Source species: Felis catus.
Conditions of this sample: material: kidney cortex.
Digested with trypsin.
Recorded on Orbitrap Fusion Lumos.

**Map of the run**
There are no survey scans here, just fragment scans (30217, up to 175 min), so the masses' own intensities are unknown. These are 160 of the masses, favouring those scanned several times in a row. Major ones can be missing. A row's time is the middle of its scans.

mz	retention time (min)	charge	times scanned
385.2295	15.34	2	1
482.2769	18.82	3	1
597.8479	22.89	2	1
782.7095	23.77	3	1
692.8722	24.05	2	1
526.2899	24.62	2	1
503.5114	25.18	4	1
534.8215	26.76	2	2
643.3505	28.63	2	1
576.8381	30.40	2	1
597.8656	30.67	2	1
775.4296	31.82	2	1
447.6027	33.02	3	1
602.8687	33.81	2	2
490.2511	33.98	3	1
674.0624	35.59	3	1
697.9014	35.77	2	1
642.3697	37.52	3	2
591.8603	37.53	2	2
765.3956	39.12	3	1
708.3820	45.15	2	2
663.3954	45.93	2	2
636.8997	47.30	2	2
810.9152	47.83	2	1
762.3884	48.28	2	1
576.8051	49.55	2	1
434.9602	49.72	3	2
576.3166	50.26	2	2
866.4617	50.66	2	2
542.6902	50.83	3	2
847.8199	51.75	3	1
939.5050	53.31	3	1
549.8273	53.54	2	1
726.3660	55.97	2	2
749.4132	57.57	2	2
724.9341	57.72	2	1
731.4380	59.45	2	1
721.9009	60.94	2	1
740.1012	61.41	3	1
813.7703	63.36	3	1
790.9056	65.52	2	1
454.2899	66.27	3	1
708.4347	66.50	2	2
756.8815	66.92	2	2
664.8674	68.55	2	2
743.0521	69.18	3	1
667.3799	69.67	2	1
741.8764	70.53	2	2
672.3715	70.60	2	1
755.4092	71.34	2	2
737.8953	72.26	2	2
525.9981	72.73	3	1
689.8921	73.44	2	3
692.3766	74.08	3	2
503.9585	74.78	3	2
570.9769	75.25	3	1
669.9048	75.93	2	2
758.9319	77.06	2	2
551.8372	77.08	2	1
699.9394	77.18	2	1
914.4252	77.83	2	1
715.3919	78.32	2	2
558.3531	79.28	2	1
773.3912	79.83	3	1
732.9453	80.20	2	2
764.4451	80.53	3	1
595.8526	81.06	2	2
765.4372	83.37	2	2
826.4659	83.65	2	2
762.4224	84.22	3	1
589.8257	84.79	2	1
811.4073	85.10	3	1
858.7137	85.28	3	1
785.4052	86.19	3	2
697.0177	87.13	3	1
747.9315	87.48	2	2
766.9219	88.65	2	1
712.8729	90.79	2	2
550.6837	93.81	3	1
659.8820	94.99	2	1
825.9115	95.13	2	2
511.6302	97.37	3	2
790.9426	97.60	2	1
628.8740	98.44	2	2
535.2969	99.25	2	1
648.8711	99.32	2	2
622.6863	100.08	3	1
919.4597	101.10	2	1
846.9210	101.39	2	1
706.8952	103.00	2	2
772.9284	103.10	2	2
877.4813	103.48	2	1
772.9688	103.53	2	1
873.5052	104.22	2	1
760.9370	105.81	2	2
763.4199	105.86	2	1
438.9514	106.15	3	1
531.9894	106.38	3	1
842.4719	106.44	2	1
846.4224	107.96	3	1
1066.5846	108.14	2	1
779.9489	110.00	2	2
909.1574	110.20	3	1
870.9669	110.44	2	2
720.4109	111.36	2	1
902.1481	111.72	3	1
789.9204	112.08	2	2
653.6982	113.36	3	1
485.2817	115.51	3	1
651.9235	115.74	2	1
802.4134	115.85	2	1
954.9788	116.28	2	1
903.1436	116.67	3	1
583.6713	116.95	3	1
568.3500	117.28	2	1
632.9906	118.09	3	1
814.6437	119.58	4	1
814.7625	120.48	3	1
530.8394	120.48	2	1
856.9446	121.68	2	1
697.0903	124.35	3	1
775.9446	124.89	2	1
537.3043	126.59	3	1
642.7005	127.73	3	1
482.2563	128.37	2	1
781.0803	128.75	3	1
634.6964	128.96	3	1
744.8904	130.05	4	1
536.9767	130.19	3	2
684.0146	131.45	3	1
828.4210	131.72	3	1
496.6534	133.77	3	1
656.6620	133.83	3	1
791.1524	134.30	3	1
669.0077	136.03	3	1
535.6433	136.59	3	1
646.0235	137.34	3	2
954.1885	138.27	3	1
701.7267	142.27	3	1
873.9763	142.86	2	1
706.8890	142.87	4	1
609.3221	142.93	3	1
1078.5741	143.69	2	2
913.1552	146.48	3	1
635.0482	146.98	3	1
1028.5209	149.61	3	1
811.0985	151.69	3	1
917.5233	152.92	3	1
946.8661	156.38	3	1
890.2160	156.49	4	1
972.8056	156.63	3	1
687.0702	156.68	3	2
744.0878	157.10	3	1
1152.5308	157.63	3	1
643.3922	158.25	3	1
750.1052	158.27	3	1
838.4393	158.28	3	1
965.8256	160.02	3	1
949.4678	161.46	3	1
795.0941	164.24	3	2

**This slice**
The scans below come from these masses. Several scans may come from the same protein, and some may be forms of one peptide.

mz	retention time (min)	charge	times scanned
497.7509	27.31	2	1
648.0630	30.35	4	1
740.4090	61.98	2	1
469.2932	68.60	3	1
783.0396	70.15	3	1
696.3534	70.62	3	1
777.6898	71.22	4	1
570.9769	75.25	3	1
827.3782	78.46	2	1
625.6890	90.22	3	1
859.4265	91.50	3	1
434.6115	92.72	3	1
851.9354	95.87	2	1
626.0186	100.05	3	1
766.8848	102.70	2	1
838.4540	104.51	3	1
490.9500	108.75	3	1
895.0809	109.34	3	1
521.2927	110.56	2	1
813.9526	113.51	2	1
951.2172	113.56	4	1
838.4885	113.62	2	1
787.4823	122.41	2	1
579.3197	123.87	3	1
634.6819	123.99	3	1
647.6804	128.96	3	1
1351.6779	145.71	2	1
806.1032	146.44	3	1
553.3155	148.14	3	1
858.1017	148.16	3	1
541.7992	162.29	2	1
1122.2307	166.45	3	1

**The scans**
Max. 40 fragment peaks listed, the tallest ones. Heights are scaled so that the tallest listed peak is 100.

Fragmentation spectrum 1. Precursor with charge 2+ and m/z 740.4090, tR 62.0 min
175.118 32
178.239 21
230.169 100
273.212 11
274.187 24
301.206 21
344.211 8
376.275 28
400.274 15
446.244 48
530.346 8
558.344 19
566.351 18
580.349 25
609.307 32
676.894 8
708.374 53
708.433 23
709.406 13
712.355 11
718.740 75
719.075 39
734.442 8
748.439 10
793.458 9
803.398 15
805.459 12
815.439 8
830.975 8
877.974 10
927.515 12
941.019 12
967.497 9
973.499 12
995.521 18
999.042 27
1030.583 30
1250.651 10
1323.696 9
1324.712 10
Putative peptide: (+229.16)-SEVEEAVMK(+229.16) (0.90)
Source protein: NADP-dependent oxidoreductase domain-containing protein (AKR1C3, A0ABI7XTY8)
Identified fragments: y1 376.275; b2 446.244; b5 803.398; b7 973.499; tag ion 230.169

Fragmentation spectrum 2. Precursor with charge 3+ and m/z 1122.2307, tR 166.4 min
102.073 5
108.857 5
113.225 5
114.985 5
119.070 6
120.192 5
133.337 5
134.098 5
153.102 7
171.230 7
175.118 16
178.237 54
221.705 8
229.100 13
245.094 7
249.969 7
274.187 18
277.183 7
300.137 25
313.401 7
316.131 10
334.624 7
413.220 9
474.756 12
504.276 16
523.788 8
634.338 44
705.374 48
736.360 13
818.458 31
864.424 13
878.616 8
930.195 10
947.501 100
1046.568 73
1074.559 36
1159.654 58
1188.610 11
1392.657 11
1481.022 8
Putative peptide: (+229.16)-AFADALEVIPMALAENSGM(+15.99)NPIQTMTEVR (0.85); or (+229.16)-AFADALEVIPM(+15.99)ALAENSGMNPIQTMTEVR (0.15)
Source protein: T-complex protein 1 subunit epsilon (CCT5, A0ABI7YZ56)
Identified fragments (top candidate): y1 175.118; y2 274.187; y4 504.276; y6 736.360; y7 864.424; y9 1074.559; y10 1188.610; y12 1392.657; b4 634.338; b5 705.374; b6 818.458; b7 947.501; b8 1046.568; b9 1159.654; PM internal 229.100; PMA internal 300.137; IPMA internal 413.220

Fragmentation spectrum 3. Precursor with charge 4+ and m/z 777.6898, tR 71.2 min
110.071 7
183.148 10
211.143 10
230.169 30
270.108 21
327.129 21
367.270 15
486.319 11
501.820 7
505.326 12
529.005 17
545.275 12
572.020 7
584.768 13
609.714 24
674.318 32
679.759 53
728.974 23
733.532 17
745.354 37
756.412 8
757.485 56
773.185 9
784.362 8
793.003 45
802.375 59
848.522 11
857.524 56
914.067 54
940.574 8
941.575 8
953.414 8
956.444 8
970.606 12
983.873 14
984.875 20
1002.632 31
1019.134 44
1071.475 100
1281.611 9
Putative peptide: (+229.16)-EGEEAGPGDPLLEAGPK(+229.16)PGDK(+229.16)K(+229.16) (0.99)
Source protein: Hsp90 co-chaperone Cdc37 (CDC37, A0ABI8AJE7)
Identified fragments: y2 733.532; y2++ 367.270; y5 1002.632; y5++ 501.820; y7++ 728.974; y7+++ 486.319; y8++ 757.485; y8+++ 505.326; y9++ 793.003; y9+++ 529.005; y10++ 857.524; y10+++ 572.020; y11++ 914.067; y11+++ 609.714; y12++ 970.606; y13++ 1019.134; y13+++ 679.759; b3 545.275; b4 674.318; b5 745.354; b6 802.375; b8 956.444; b9 1071.475; b11 1281.611; y10-H2O++ 848.522; b6-H2O 784.362; p-H2O++++ 773.185; PL-CO internal 183.148; PL internal 211.143; PGD internal 270.108; GPGD internal 327.129; tag ion 230.169

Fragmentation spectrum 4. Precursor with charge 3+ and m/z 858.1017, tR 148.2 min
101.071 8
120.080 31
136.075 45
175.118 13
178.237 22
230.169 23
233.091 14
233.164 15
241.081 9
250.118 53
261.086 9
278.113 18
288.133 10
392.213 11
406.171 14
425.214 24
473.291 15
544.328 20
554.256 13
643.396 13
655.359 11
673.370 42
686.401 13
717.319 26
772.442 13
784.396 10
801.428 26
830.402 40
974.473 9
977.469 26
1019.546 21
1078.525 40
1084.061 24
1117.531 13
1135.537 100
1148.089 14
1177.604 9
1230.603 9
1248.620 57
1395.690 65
Putative peptide: no peptide assigned

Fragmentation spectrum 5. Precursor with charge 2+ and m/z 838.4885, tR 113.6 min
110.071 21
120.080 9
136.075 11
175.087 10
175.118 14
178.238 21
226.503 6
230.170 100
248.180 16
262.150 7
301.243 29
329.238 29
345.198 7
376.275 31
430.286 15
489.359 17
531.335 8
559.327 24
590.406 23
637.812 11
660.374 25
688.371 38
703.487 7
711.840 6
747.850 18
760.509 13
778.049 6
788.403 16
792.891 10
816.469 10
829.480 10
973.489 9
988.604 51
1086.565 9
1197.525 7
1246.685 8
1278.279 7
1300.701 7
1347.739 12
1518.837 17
Putative peptide: (+229.16)-VTEEPMGITLK(+229.16) (0.99)
Source protein: 55 kDa erythrocyte membrane protein (MPP1, A0ABI7VTB0)
Identified fragments: y1 376.275; y2 489.359; y3 590.406; y4 703.487; y5 760.509; y7 988.604; y9 1246.685; y10 1347.739; b1 329.238; b2 430.286; b3 559.327; b4 688.371; b7 973.489; b8 1086.565; b10 1300.701; a1 301.243; a3 531.335; a4 660.374; p-H2O++ 829.480; tag ion 230.170

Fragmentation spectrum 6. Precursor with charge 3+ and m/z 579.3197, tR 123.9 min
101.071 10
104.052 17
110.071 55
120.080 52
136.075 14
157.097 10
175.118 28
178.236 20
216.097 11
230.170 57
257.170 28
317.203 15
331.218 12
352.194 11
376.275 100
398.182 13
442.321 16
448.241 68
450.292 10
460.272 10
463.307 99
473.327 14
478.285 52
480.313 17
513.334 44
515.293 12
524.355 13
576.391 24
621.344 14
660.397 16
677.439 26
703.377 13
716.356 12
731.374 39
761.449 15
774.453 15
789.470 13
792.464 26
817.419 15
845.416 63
Putative peptide: (+229.16)-SMPWNVDTLSK(+229.16) (0.99)
Source protein: Hsp90 co-chaperone Cdc37 (CDC37, A0ABI8AJE7)
Identified fragments: y1 376.275; y2 463.307; y3 576.391; y4 677.439; y5 792.464; b1 317.203; b2 448.241; b4 731.374; b5 845.416; y5-H2O 774.453; a4 703.377; a5 817.419; PWN internal 398.182; immonium M 104.052; tag ion 230.170

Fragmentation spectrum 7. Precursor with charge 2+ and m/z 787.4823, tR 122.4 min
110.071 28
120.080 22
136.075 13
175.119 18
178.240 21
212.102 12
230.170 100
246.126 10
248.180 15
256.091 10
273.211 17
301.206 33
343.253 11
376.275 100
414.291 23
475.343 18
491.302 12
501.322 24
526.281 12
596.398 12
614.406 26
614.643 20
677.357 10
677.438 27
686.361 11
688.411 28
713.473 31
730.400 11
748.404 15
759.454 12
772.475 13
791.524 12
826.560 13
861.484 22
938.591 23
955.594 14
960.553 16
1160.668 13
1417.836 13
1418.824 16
Putative peptide: (+229.16)-ALSLVLEQDK(+229.16) (0.99)
Source protein: HBS1-like protein (HBS1L, A0ABI7X7N3)
Identified fragments: y1 376.275; y2 491.302; y4 748.404; y5 861.484; y6 960.553; y8 1160.668; b1 301.206; b2 414.291; b3 501.322; b4 614.406; b5 713.473; b6 826.560; b7 955.594; b4-H2O 596.398; a1 273.211; tag ion 230.170

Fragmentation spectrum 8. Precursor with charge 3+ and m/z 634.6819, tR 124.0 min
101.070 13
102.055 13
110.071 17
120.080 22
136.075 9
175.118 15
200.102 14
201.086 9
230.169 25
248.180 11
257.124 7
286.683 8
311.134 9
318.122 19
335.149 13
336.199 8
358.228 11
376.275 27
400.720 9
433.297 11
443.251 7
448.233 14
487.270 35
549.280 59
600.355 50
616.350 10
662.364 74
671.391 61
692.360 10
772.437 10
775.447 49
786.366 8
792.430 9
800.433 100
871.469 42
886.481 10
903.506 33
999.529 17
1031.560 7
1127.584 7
Putative peptide: (+229.16)-QEIAEAQQLITIC(+57.02)R (0.99)
Source protein: Coatomer subunit alpha (COPA, A0ABI7WVH3)
Identified fragments: y1 175.118; y2 335.149; y3 448.233; y4 549.280; y5 662.364; y6 775.447; y7 903.506; y8 1031.560; b1 358.228; b2 487.270; b3 600.355; b4 671.391; b5 800.433; b6 871.469; b7 999.529; b8 1127.584; y2-NH3 318.122; y7-NH3 886.481; y7-H2O++ 443.251; a5 772.437; AQ internal 200.102; AE internal 201.086; QQ internal 257.124; immonium Q 101.070; immonium E 102.055; tag ion 230.169

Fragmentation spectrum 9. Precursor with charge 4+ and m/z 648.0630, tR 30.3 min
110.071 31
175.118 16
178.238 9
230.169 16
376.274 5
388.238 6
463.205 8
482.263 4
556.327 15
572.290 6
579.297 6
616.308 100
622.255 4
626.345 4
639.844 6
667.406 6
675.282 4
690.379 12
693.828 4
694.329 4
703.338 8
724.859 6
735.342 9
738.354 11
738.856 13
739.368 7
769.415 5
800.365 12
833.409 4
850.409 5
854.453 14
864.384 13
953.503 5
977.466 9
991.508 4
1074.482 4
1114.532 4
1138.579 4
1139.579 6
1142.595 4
Putative peptide: (+229.16)-ASPAPGSGHPDGSGAHLEMNSLDR (0.90)
Source protein: Translocase of outer mitochondrial membrane 70 (TOMM70, A0ABI7X7H0)
Identified fragments: y1 175.118; y6 735.342; y7 864.384; y8 977.466; y9 1114.532; y13++ 693.828; b2 388.238; b4 556.327; b8 854.453; b9 991.508; b15++ 738.354; immonium H 110.071; tag ion 230.169; y13++ isotope 694.329; b15++ isotope 738.856

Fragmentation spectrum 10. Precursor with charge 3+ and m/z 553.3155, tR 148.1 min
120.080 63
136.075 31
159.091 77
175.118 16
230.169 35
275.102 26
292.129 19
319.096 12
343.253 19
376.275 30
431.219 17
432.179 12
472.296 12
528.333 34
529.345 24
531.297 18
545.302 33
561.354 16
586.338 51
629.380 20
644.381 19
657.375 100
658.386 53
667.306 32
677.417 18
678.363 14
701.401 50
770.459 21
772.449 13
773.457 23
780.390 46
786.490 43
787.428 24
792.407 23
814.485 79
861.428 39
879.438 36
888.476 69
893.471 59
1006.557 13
Putative peptide: (+229.16)-LENALTELEQLR (0.99)
Source protein: Nucleoprotein TPR (TPR, A0ABI7WAT2)
Identified fragments: y1 175.118; y4 545.302; y5 658.386; y6 787.428; y7 888.476; b1 343.253; b2 472.296; b3 586.338; b4 657.375; b5 770.459; a4 629.380; tag ion 230.169

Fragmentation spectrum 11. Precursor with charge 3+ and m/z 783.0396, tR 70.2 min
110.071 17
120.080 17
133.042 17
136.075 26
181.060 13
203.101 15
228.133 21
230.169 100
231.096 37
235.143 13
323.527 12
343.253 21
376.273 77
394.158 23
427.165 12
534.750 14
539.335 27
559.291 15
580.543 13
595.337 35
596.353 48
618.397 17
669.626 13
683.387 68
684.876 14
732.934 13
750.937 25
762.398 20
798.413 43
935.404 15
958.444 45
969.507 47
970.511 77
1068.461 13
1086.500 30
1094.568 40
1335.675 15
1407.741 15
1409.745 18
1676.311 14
Putative peptide: TEYVQAENVNIQC(+57.02)DSGYK(+229.16) (0.99)
Source protein: Sushi domain-containing protein (A0ABI7W889)
Identified fragments: y1 376.273; y2 539.335; y3 596.353; y4 683.387; y5 798.413; y6 958.444; y7 1086.500; b2 231.096; b3 394.158; b8 935.404; y7-H2O++ 534.750; a2 203.101; VQ internal 228.133; immonium C(cam) 133.042; immonium Y 136.075; tag ion 230.169

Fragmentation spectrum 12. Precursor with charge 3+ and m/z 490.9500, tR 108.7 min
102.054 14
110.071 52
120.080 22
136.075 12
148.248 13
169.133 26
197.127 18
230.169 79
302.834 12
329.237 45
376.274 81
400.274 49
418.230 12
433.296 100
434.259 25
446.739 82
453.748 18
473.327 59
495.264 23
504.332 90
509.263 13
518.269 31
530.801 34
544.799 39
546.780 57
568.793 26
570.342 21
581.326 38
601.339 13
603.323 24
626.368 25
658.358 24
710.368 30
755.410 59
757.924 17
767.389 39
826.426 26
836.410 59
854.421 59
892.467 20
Putative peptide: (+229.16)-GFFEGSIAGK(+229.16) (0.99)
Source protein: Coatomer subunit alpha (COPA, A0ABI7WVH3)
Identified fragments: y1 376.274; y2 433.296; y3 504.332; b2 434.259; b3 581.326; b4 710.368; b5 767.389; b6 854.421; b6-H2O 836.410; a6 826.426; immonium E 102.054; immonium F 120.080; tag ion 230.169

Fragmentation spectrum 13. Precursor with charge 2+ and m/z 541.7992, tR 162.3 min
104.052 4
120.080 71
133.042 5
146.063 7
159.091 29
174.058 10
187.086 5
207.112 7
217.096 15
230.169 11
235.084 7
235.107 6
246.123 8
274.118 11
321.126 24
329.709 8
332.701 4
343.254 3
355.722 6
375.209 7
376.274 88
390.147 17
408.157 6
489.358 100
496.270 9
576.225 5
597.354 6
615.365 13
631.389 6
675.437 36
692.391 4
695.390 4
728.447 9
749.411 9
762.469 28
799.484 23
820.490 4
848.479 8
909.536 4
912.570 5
Putative peptide: unassigned

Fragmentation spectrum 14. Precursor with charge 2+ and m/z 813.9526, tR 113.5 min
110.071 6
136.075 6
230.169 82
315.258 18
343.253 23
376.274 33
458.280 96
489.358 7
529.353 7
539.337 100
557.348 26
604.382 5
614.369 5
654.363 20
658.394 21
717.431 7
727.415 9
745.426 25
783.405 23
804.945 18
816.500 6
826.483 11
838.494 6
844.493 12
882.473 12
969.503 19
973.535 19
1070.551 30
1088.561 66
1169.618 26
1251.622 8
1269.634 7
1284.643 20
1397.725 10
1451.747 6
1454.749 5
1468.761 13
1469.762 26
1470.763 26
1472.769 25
Putative peptide: (+229.16)-LDVTSVEDYK(+229.16) (0.99)
Source protein: T-complex protein 1 subunit epsilon (CCT5, A0ABI7YZ56)
Identified fragments: y1 376.274; y2 539.337; y3 654.363; y4 783.405; y5 882.473; y6 969.503; y7 1070.551; y8 1169.618; y9 1284.643; b1 343.253; b2 458.280; b3 557.348; b4 658.394; b5 745.426; b6 844.493; b7 973.535; b8 1088.561; b9 1251.622; b5-H2O 727.415; b6-H2O 826.483; a1 315.258; a3 529.353; a5 717.431; a6 816.500; p-H2O++ 804.945; immonium Y 136.075; tag ion 230.169

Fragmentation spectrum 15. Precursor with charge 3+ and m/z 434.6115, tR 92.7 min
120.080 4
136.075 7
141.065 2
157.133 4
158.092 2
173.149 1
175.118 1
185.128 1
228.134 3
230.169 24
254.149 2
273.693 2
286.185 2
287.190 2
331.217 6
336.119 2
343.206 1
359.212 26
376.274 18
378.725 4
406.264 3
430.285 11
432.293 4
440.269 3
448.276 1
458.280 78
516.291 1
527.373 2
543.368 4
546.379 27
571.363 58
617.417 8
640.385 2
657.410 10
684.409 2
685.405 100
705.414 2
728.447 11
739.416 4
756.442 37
Putative peptide: (+229.16)-EVLNALGK(+229.16) (0.99)
Source protein: Amine oxidase (MAOA, A0ABI7VTN5)
Identified fragments: y1 376.274; y3 546.379; y3++ 273.693; y4 617.417; b1 359.212; b2 458.280; b3 571.363; b4 685.405; b5 756.442; b2-H2O 440.269; b5-NH3 739.416; a1 331.217; a2 430.285; a3 543.368; a4 657.410; a5 728.447; AL-CO internal 157.133; AL internal 185.128; LN internal 228.134; tag ion 230.169

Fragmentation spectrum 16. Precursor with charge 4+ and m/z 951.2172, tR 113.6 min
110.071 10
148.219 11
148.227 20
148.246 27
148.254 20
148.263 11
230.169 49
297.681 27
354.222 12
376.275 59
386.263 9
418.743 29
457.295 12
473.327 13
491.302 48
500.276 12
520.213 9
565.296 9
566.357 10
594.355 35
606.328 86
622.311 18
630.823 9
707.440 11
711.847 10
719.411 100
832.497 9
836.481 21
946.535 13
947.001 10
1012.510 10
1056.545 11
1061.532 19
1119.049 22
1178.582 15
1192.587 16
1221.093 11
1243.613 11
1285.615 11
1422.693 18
Putative peptide: (+229.16)-INHLEYEDQYK(+229.16)DDN(+0.98)FGEGNDGGILDDK(+229.16) (0.55); or (+229.16)-INHLEYEDQYK(+229.16)DDNFGEGNDGGILDDK(+229.16) selected as M+1 (0.40)
Source protein: RAD21 cohesin complex component (RAD21, A0ABI7XR14)
Identified fragments (top candidate): y1 376.275; y2 491.302; y3 606.328; y4 719.411; y5 832.497; y7 946.535; b2 457.295; b3 594.355; b3++ 297.681; b4 707.440; b4++ 354.222; b5 836.481; b5++ 418.743; b6++ 500.276; b8 1243.613; b8++ 622.311; b13++ 1061.532; b14++ 1119.049; b16++ 1221.093; b17++ 1285.615; a3 566.357; immonium H 110.071; tag ion 230.169

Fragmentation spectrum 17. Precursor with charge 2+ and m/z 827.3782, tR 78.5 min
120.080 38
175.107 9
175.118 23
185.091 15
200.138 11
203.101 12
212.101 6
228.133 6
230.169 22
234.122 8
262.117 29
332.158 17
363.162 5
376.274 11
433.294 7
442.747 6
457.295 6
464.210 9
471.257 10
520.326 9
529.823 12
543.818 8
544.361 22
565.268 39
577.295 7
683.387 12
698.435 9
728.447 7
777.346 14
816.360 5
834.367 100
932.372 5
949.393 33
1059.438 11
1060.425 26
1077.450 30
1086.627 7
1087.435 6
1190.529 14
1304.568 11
Putative peptide: not identified

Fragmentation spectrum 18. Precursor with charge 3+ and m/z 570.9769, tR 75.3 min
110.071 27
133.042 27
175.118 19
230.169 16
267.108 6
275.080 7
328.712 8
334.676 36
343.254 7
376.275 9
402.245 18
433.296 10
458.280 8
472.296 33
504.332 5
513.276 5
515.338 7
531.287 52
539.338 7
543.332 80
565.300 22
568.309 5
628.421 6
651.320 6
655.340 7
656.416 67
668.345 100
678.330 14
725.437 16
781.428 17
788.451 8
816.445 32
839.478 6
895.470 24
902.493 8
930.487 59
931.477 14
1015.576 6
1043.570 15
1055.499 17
Putative peptide: (+229.16)-LEALC(+57.02)NIHENIR (0.99)
Source protein: Coatomer subunit alpha (COPA, A0ABI7WVH3)
Identified fragments: y1 175.118; y3 402.245; y4 531.287; y5 668.345; y5++ 334.676; y6 781.428; y7 895.470; y8 1055.499; b1 343.254; b2 472.296; b3 543.332; b4 656.416; b5 816.445; b6 930.487; b7 1043.570; b9++ 655.340; y4-H2O 513.276; y5-NH3 651.320; a3 515.338; a4 628.421; a5 788.451; a6 902.493; a7 1015.576; p-NH3+++ 565.300; HE internal 267.108; C(+57.02)N internal 275.080; immonium H 110.071; immonium C(cam) 133.042; tag ion 230.169

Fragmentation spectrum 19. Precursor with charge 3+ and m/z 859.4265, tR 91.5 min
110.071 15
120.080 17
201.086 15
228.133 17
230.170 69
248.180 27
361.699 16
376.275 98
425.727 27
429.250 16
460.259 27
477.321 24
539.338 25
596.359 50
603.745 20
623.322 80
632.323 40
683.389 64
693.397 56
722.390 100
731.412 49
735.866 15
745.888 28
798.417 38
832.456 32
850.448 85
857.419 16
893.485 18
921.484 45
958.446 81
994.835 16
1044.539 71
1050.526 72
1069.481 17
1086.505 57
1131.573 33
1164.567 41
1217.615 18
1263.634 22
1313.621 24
Against scan 11, this peptide measures about 229.16 Da heavier. The peaks in common include scan 11's y1, y2, y3, y4, y5, y6 and y7. Moved by the same mass: that scan's b2 to 460.259, b3 to 623.322, b8 to 1164.567.
Putative peptide: (+229.16)-TEYVQAENVNIQC(+57.02)DSGYK(+229.16) (0.99)
Source protein: Sushi domain-containing protein (A0ABI7W889)
Identified fragments: y1 376.275; y2 539.338; y3 596.359; y4 683.389; y5 798.417; y6 958.446; y7 1086.505; y9 1313.621; b2 460.259; b3 623.322; b4 722.390; b5 850.448; b6 921.484; b7 1050.526; b8 1164.567; b9 1263.634; y7-NH3 1069.481; a6 893.485; AE internal 201.086; VQ internal 228.133; tag ion 230.170

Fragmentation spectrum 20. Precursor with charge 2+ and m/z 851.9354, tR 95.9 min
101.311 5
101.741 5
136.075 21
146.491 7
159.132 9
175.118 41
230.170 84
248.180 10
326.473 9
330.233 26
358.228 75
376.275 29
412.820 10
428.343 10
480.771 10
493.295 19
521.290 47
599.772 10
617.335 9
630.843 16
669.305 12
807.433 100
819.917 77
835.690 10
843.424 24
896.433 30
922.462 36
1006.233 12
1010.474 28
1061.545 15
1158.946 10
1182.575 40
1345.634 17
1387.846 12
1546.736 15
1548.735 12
Putative peptide: (+229.16)-QYPYN(+0.98)NLYLER (0.99)
Source protein: Complex I-ASHI (NMRK1, A0ABI7YWV1)
Identified fragments: y1 175.118; y6 807.433; y7 922.462; y9 1182.575; y10 1345.634; b1 358.228; b2 521.290; b5 896.433; b6 1010.474; a1 330.233; a2 493.295; p-NH3++ 843.424; immonium Y 136.075; tag ion 230.170

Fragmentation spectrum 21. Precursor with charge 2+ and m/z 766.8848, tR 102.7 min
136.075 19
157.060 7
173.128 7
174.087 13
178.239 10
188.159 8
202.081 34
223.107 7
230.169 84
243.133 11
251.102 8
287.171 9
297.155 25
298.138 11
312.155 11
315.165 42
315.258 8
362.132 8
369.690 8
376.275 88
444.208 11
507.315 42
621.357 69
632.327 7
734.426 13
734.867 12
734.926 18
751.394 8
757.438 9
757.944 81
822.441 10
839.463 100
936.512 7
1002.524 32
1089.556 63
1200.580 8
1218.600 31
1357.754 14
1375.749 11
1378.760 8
Putative peptide: unknown

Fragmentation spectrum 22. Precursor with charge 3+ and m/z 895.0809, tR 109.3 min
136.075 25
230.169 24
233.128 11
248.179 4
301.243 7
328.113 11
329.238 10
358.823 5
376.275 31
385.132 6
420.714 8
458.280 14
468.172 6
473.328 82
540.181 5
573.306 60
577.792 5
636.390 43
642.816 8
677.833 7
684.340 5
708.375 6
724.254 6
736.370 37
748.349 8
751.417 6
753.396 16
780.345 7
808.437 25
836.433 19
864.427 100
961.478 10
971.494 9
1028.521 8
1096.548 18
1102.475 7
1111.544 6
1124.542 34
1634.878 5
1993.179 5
Putative peptide: (+229.16)-VEDYQPYPDDGM(+15.99)GYGDYPK(+229.16) (0.99)
Source protein: Complex I-ASHI (NMRK1, A0ABI7YWV1)
Identified fragments: y1 376.275; y2 473.328; y3 636.390; y4 751.417; y5 808.437; y6 971.494; y7 1028.521; y12++ 780.345; b1 329.238; b2 458.280; b3 573.306; b4 736.370; b5 864.427; b6 961.478; b7 1124.542; y12-CH4SO++ 748.349; a1 301.243; a4 708.375; a5 836.433; a7 1096.548; PDD internal 328.113; PDDG internal 385.132; immonium Y 136.075; tag ion 230.169

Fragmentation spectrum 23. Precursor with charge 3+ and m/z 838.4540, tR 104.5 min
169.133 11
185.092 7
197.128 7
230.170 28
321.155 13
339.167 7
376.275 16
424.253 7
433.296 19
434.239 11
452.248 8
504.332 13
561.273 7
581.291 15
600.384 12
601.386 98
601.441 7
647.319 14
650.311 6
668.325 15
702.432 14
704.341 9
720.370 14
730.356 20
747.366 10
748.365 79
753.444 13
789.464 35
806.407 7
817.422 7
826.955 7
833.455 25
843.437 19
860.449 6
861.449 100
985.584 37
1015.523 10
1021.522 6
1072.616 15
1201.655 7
Putative peptide: (+229.16)-ESNSTIPGPSLESPVSTPAGK(+229.16) (0.99)
Source protein: CN hydrolase domain-containing protein (NIT1, A0ABI7YBL3)
Identified fragments: y1 376.275; y2 433.296; y3 504.332; y4 601.386; y5 702.432; y6 789.464; y8 985.584; y9 1072.616; y10 1201.655; y15++ 826.955; b4 647.319; b5 748.365; b6 861.449; b8 1015.523; b5-H2O 730.356; b6-H2O 843.437; a5 720.370; a6 833.455; PV-CO internal 169.133; PS internal 185.092; PV internal 197.128; PGPS internal 339.167; PGPSL internal 452.248; PGPSLE internal 581.291; tag ion 230.170

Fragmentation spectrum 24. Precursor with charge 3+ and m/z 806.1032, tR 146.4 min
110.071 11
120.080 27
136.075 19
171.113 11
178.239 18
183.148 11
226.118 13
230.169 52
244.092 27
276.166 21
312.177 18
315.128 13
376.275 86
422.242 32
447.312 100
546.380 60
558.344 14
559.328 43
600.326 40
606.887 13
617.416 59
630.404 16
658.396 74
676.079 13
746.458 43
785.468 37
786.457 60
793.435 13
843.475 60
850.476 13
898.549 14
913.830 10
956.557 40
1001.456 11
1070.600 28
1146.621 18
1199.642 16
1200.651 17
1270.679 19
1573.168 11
Putative peptide: (+229.16)-DTLVQGLNEAGDDLEAVAK(+229.16) (0.99)
Source protein: a variant or close relative of Basic leucine zipper and W2 domains 1 (A0ABI7ZY11)
Identified fragments: y1 376.275; y2 447.312; y3 546.380; y4 617.416; y5 746.458; y9 1146.621; b3 559.328; b4 658.396; b5 786.457; b6 843.475; b7 956.557; b8 1070.600; b9 1199.642; b10 1270.679; y10-H2O++ 600.326; a4 630.404; GL internal 171.113; NE internal 244.092; NEA internal 315.128; tag ion 230.169; b9 isotope 1200.651

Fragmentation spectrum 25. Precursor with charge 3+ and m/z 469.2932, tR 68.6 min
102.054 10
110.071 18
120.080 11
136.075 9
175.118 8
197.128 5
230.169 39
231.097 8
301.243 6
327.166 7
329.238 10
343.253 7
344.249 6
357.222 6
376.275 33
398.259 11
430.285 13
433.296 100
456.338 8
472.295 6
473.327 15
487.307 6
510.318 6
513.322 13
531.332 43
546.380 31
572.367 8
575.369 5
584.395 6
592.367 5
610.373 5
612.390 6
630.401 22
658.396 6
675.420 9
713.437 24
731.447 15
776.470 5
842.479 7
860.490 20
Putative peptide: (+229.16)-VTTVTEIGK(+229.16) (0.99)
Source protein: Coatomer subunit alpha (COPA, A0ABI7WVH3)
Identified fragments: y1 376.275; y2 433.296; y3 546.380; y4 675.420; y5 776.470; b1 329.238; b2 430.285; b3 531.332; b4 630.401; b5 731.447; b6 860.490; y4-NH3 658.396; b3-H2O 513.322; b4-H2O 612.390; b5-H2O 713.437; b6-H2O 842.479; a1 301.243; TE internal 231.097; immonium E 102.054; tag ion 230.169

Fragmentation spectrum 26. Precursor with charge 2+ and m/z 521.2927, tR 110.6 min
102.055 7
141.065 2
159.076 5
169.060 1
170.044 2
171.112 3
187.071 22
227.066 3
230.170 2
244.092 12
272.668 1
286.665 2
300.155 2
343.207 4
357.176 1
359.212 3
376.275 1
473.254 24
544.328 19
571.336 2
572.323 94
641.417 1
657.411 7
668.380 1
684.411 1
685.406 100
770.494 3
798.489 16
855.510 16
Putative peptide: (+42.01)-GSGIPDPK(+229.16) (0.45); or (+42.01)-GSGPIDPK(+229.16) (0.05); or something unlisted (0.50)
Identified fragments (top candidate): y1 376.275; y4 685.406; y4++ 343.207; y5 798.489; y6 855.510; b2 187.071; b3 244.092; b4 357.176; y4-NH3 668.380; b2-H2O 169.060; a2 159.076; GI internal 171.112; tag ion 230.170

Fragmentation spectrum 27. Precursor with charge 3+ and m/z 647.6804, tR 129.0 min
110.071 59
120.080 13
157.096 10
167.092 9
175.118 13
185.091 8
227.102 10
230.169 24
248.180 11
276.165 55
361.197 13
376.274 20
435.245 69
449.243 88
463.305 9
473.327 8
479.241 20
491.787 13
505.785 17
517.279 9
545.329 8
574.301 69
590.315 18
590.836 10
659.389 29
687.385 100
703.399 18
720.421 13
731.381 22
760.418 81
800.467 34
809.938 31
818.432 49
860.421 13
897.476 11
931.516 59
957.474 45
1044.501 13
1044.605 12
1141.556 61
Putative peptide: (+229.16)-ESAGLIPSPELQEWR (0.99)
Source protein: 55 kDa erythrocyte membrane protein (MPP1, A0ABI7VTB0)
Identified fragments: y1 175.118; y2 361.197; y5 731.381; y6 860.421; y7 957.474; y7++ 479.241; y8 1044.501; y9 1141.556; b3 517.279; b4 574.301; b5 687.385; b6 800.467; a5 659.389; tag ion 230.169

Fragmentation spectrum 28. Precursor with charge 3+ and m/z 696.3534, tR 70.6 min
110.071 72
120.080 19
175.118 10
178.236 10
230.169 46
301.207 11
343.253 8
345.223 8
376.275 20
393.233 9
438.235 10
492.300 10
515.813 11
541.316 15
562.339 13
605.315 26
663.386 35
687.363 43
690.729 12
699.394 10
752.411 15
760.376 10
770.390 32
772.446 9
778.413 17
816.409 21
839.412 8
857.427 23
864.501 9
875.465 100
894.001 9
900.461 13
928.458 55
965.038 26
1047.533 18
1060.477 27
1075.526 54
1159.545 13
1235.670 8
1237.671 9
Putative peptide: (+229.16)-YVYDSAFHPDTGEK(+229.16) (0.99)
Source protein: Sidoreflexin (SFXN3, A0ABI7WZG2)
Identified fragments: y1 376.275; y3 562.339; y4 663.386; y5 778.413; y6 875.465; y6++ 438.235; b1 393.233; b2 492.300; b4 770.390; b5 857.427; b6 928.458; b7 1075.526; b5-H2O 839.412; a6 900.461; a7 1047.533; immonium H 110.071; immonium F 120.080; tag ion 230.169

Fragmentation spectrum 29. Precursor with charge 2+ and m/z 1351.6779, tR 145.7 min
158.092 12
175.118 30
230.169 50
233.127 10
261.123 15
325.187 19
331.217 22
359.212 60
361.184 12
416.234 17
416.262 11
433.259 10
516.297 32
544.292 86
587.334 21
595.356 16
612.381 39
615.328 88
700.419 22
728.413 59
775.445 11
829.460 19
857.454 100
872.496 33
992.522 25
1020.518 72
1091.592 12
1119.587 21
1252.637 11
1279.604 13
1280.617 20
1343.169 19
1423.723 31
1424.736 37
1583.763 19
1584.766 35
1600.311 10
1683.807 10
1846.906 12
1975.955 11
Putative peptide: (+229.16)-EGQALEYVC(+57.02)PSGFYPYPVQIR (0.99)
Source protein: Complement factor B (CFB, A0ABI7YSR0)
Identified fragments: y1 175.118; y3 416.262; y5 612.381; y6 775.445; y7 872.496; y12 1423.723; y13 1583.763; b1 359.212; b2 416.234; b3 544.292; b4 615.328; b5 728.413; b6 857.454; b7 1020.518; b8 1119.587; b9 1279.604; y1-NH3 158.092; y5-NH3 595.356; a1 331.217; a3 516.297; a4 587.334; a5 700.419; a6 829.460; a7 992.522; a8 1091.592; p-NH3++ 1343.169; YP-CO internal 233.127; YP internal 261.123; PVQ internal 325.187; tag ion 230.169; y12 isotope 1424.736; y13 isotope 1584.766

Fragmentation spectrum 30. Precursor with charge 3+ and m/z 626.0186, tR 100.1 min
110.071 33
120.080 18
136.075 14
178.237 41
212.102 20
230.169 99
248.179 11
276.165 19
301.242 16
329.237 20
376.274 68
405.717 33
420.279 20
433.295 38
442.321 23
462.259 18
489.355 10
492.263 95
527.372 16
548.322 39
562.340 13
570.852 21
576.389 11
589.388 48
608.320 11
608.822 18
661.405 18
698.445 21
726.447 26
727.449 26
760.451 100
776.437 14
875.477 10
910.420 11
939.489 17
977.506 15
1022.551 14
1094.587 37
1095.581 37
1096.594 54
Putative peptide: (+229.16)-VLFHPNYDIN(+0.98)GK(+229.16) (0.99)
Source protein: Complement factor B (CFB, A0ABI7YSR0)
Identified fragments: y1 376.274; y2 433.295; y3 548.322; y4 661.405; y5 776.437; y6 939.489; b1 329.237; b2 442.321; b3 589.388; b4 726.447; b8++ 608.320; a1 301.242; immonium H 110.071; immonium F 120.080; immonium Y 136.075; tag ion 230.169

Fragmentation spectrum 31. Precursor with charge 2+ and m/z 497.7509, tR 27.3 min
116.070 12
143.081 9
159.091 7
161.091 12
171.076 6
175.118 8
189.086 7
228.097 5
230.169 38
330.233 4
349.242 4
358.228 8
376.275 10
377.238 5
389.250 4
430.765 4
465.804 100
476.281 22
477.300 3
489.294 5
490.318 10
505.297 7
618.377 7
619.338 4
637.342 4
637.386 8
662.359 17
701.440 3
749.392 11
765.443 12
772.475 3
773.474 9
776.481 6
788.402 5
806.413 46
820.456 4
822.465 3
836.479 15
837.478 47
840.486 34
Putative peptide: STGSWSTLR (0.99)
Source protein: Complement factor B (CFB, A0ABI7YSR0)
Identified fragments: y1 175.118; y3 389.250; y4 476.281; y5 662.359; y6 749.392; y7 806.413; b2 189.086; y7-H2O 788.402; b2-H2O 171.076; b3-H2O 228.097; a2 161.091; immonium W 159.091

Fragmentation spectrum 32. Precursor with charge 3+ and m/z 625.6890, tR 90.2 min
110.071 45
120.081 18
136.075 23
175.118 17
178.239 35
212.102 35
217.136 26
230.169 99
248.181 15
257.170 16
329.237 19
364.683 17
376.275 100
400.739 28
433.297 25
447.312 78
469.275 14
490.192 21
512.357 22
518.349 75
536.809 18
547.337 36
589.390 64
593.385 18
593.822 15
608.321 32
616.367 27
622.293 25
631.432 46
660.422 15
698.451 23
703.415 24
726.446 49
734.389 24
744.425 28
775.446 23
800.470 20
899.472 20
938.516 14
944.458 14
Compared with scan 30, this peptide measures about 0.99 Da lighter. Recurring here: that scan's b1, b3, b4, b8++, y1 and y2. Shifted by that mass: scan 30's y3 to 547.337, y4 to 660.422, y5 to 775.446, y6 to 938.516.
Putative peptide: (+229.16)-VLFHPNYDINGK(+229.16) (0.99)
Source protein: Complement factor B (CFB, A0ABI7YSR0)
Identified fragments: y1 376.275; y2 433.297; y3 547.337; y4 660.422; y5 775.446; y6 938.516; b1 329.237; b3 589.390; b4 726.446; b6++ 469.275; b8++ 608.321; a4 698.451; PNYD internal 490.192; immonium H 110.071; immonium F 120.081; immonium Y 136.075; tag ion 230.169

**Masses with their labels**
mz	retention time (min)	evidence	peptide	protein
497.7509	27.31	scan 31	STGSWSTLR	CFB
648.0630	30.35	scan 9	(+229.16)-ASPAPGSGHPDGSGAHLEMNSLDR	TOMM70
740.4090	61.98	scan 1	(+229.16)-SEVEEAVMK(+229.16)	AKR1C3
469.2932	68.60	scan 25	(+229.16)-VTTVTEIGK(+229.16)	COPA
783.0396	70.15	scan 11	TEYVQAENVNIQC(+57.02)DSGYK(+229.16)	Sushi domain-containing protein (A0ABI7W889)
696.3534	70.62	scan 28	(+229.16)-YVYDSAFHPDTGEK(+229.16)	SFXN3
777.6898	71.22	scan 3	(+229.16)-EGEEAGPGDPLLEAGPK(+229.16)PGDK(+229.16)K(+229.16)	CDC37
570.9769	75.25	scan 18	(+229.16)-LEALC(+57.02)NIHENIR	COPA
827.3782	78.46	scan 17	not assigned	-
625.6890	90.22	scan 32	(+229.16)-VLFHPNYDINGK(+229.16)	CFB
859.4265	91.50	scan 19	(+229.16)-TEYVQAENVNIQC(+57.02)DSGYK(+229.16)	Sushi domain-containing protein (A0ABI7W889)
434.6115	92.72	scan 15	(+229.16)-EVLNALGK(+229.16)	MAOA
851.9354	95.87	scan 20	(+229.16)-QYPYN(+0.98)NLYLER	NMRK1
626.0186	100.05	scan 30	(+229.16)-VLFHPNYDIN(+0.98)GK(+229.16)	CFB
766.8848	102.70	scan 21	not assigned	-
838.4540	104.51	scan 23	(+229.16)-ESNSTIPGPSLESPVSTPAGK(+229.16)	NIT1
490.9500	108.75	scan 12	(+229.16)-GFFEGSIAGK(+229.16)	COPA
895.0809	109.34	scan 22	(+229.16)-VEDYQPYPDDGM(+15.99)GYGDYPK(+229.16)	NMRK1
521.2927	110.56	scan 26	(+42.01)-GSGIPDPK(+229.16) (only a guess)	-
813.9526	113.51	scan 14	(+229.16)-LDVTSVEDYK(+229.16)	CCT5
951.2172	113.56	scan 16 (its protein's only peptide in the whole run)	(+229.16)-INHLEYEDQYK(+229.16)DDN(+0.98)FGEGNDGGILDDK(+229.16) (uncertain)	RAD21 (rests on one peptide)
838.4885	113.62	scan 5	(+229.16)-VTEEPMGITLK(+229.16)	MPP1
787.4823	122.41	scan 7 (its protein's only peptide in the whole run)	(+229.16)-ALSLVLEQDK(+229.16)	HBS1L (rests on one peptide)
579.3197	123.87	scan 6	(+229.16)-SMPWNVDTLSK(+229.16)	CDC37
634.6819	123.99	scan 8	(+229.16)-QEIAEAQQLITIC(+57.02)R	COPA
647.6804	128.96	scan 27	(+229.16)-ESAGLIPSPELQEWR	MPP1
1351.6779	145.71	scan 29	(+229.16)-EGQALEYVC(+57.02)PSGFYPYPVQIR	CFB
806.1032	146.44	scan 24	(+229.16)-DTLVQGLNEAGDDLEAVAK(+229.16)	a variant or close relative of Basic leucine zipper and W2 domains 1 (A0ABI7ZY11)
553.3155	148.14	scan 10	(+229.16)-LENALTELEQLR	TPR
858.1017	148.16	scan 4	not assigned	-
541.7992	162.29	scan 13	not assigned	-
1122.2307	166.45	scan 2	(+229.16)-AFADALEVIPMALAENSGM(+15.99)NPIQTMTEVR (site uncertain)	CCT5

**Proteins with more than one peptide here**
- Scans 2 and 14: 2 peptides of T-complex protein 1 subunit epsilon (CCT5, A0ABI7YZ56). These scans cover residues 266-275 and 450-478 of its 541 residues.
- Scans 3 and 6: 2 peptides of Hsp90 co-chaperone Cdc37 (CDC37, A0ABI8AJE7). These scans cover residues 113-123 and 413-434 of its 438 residues.
- Scans 5 and 27: 2 peptides of 55 kDa erythrocyte membrane protein (MPP1, A0ABI7VTB0). These scans cover residues 77-87 and 213-227 of its 466 residues.
- Scans 8, 12, 18 and 25: 4 peptides of Coatomer subunit alpha (COPA, A0ABI7WVH3). These scans cover residues 527-538, 825-834, 1054-1067 and 1212-1220 of its 1233 residues.
- Scans 20 and 22: 2 peptides of Complex I-ASHI (NMRK1, A0ABI7YWV1). These scans cover residues 104-122 and 205-215 of its 231 residues.
- Scans 29, 30, 31 and 32: 3 peptides of Complement factor B (CFB, A0ABI7YSR0). These scans cover residues 54-74, 78-86 and 553-564 of its 767 residues.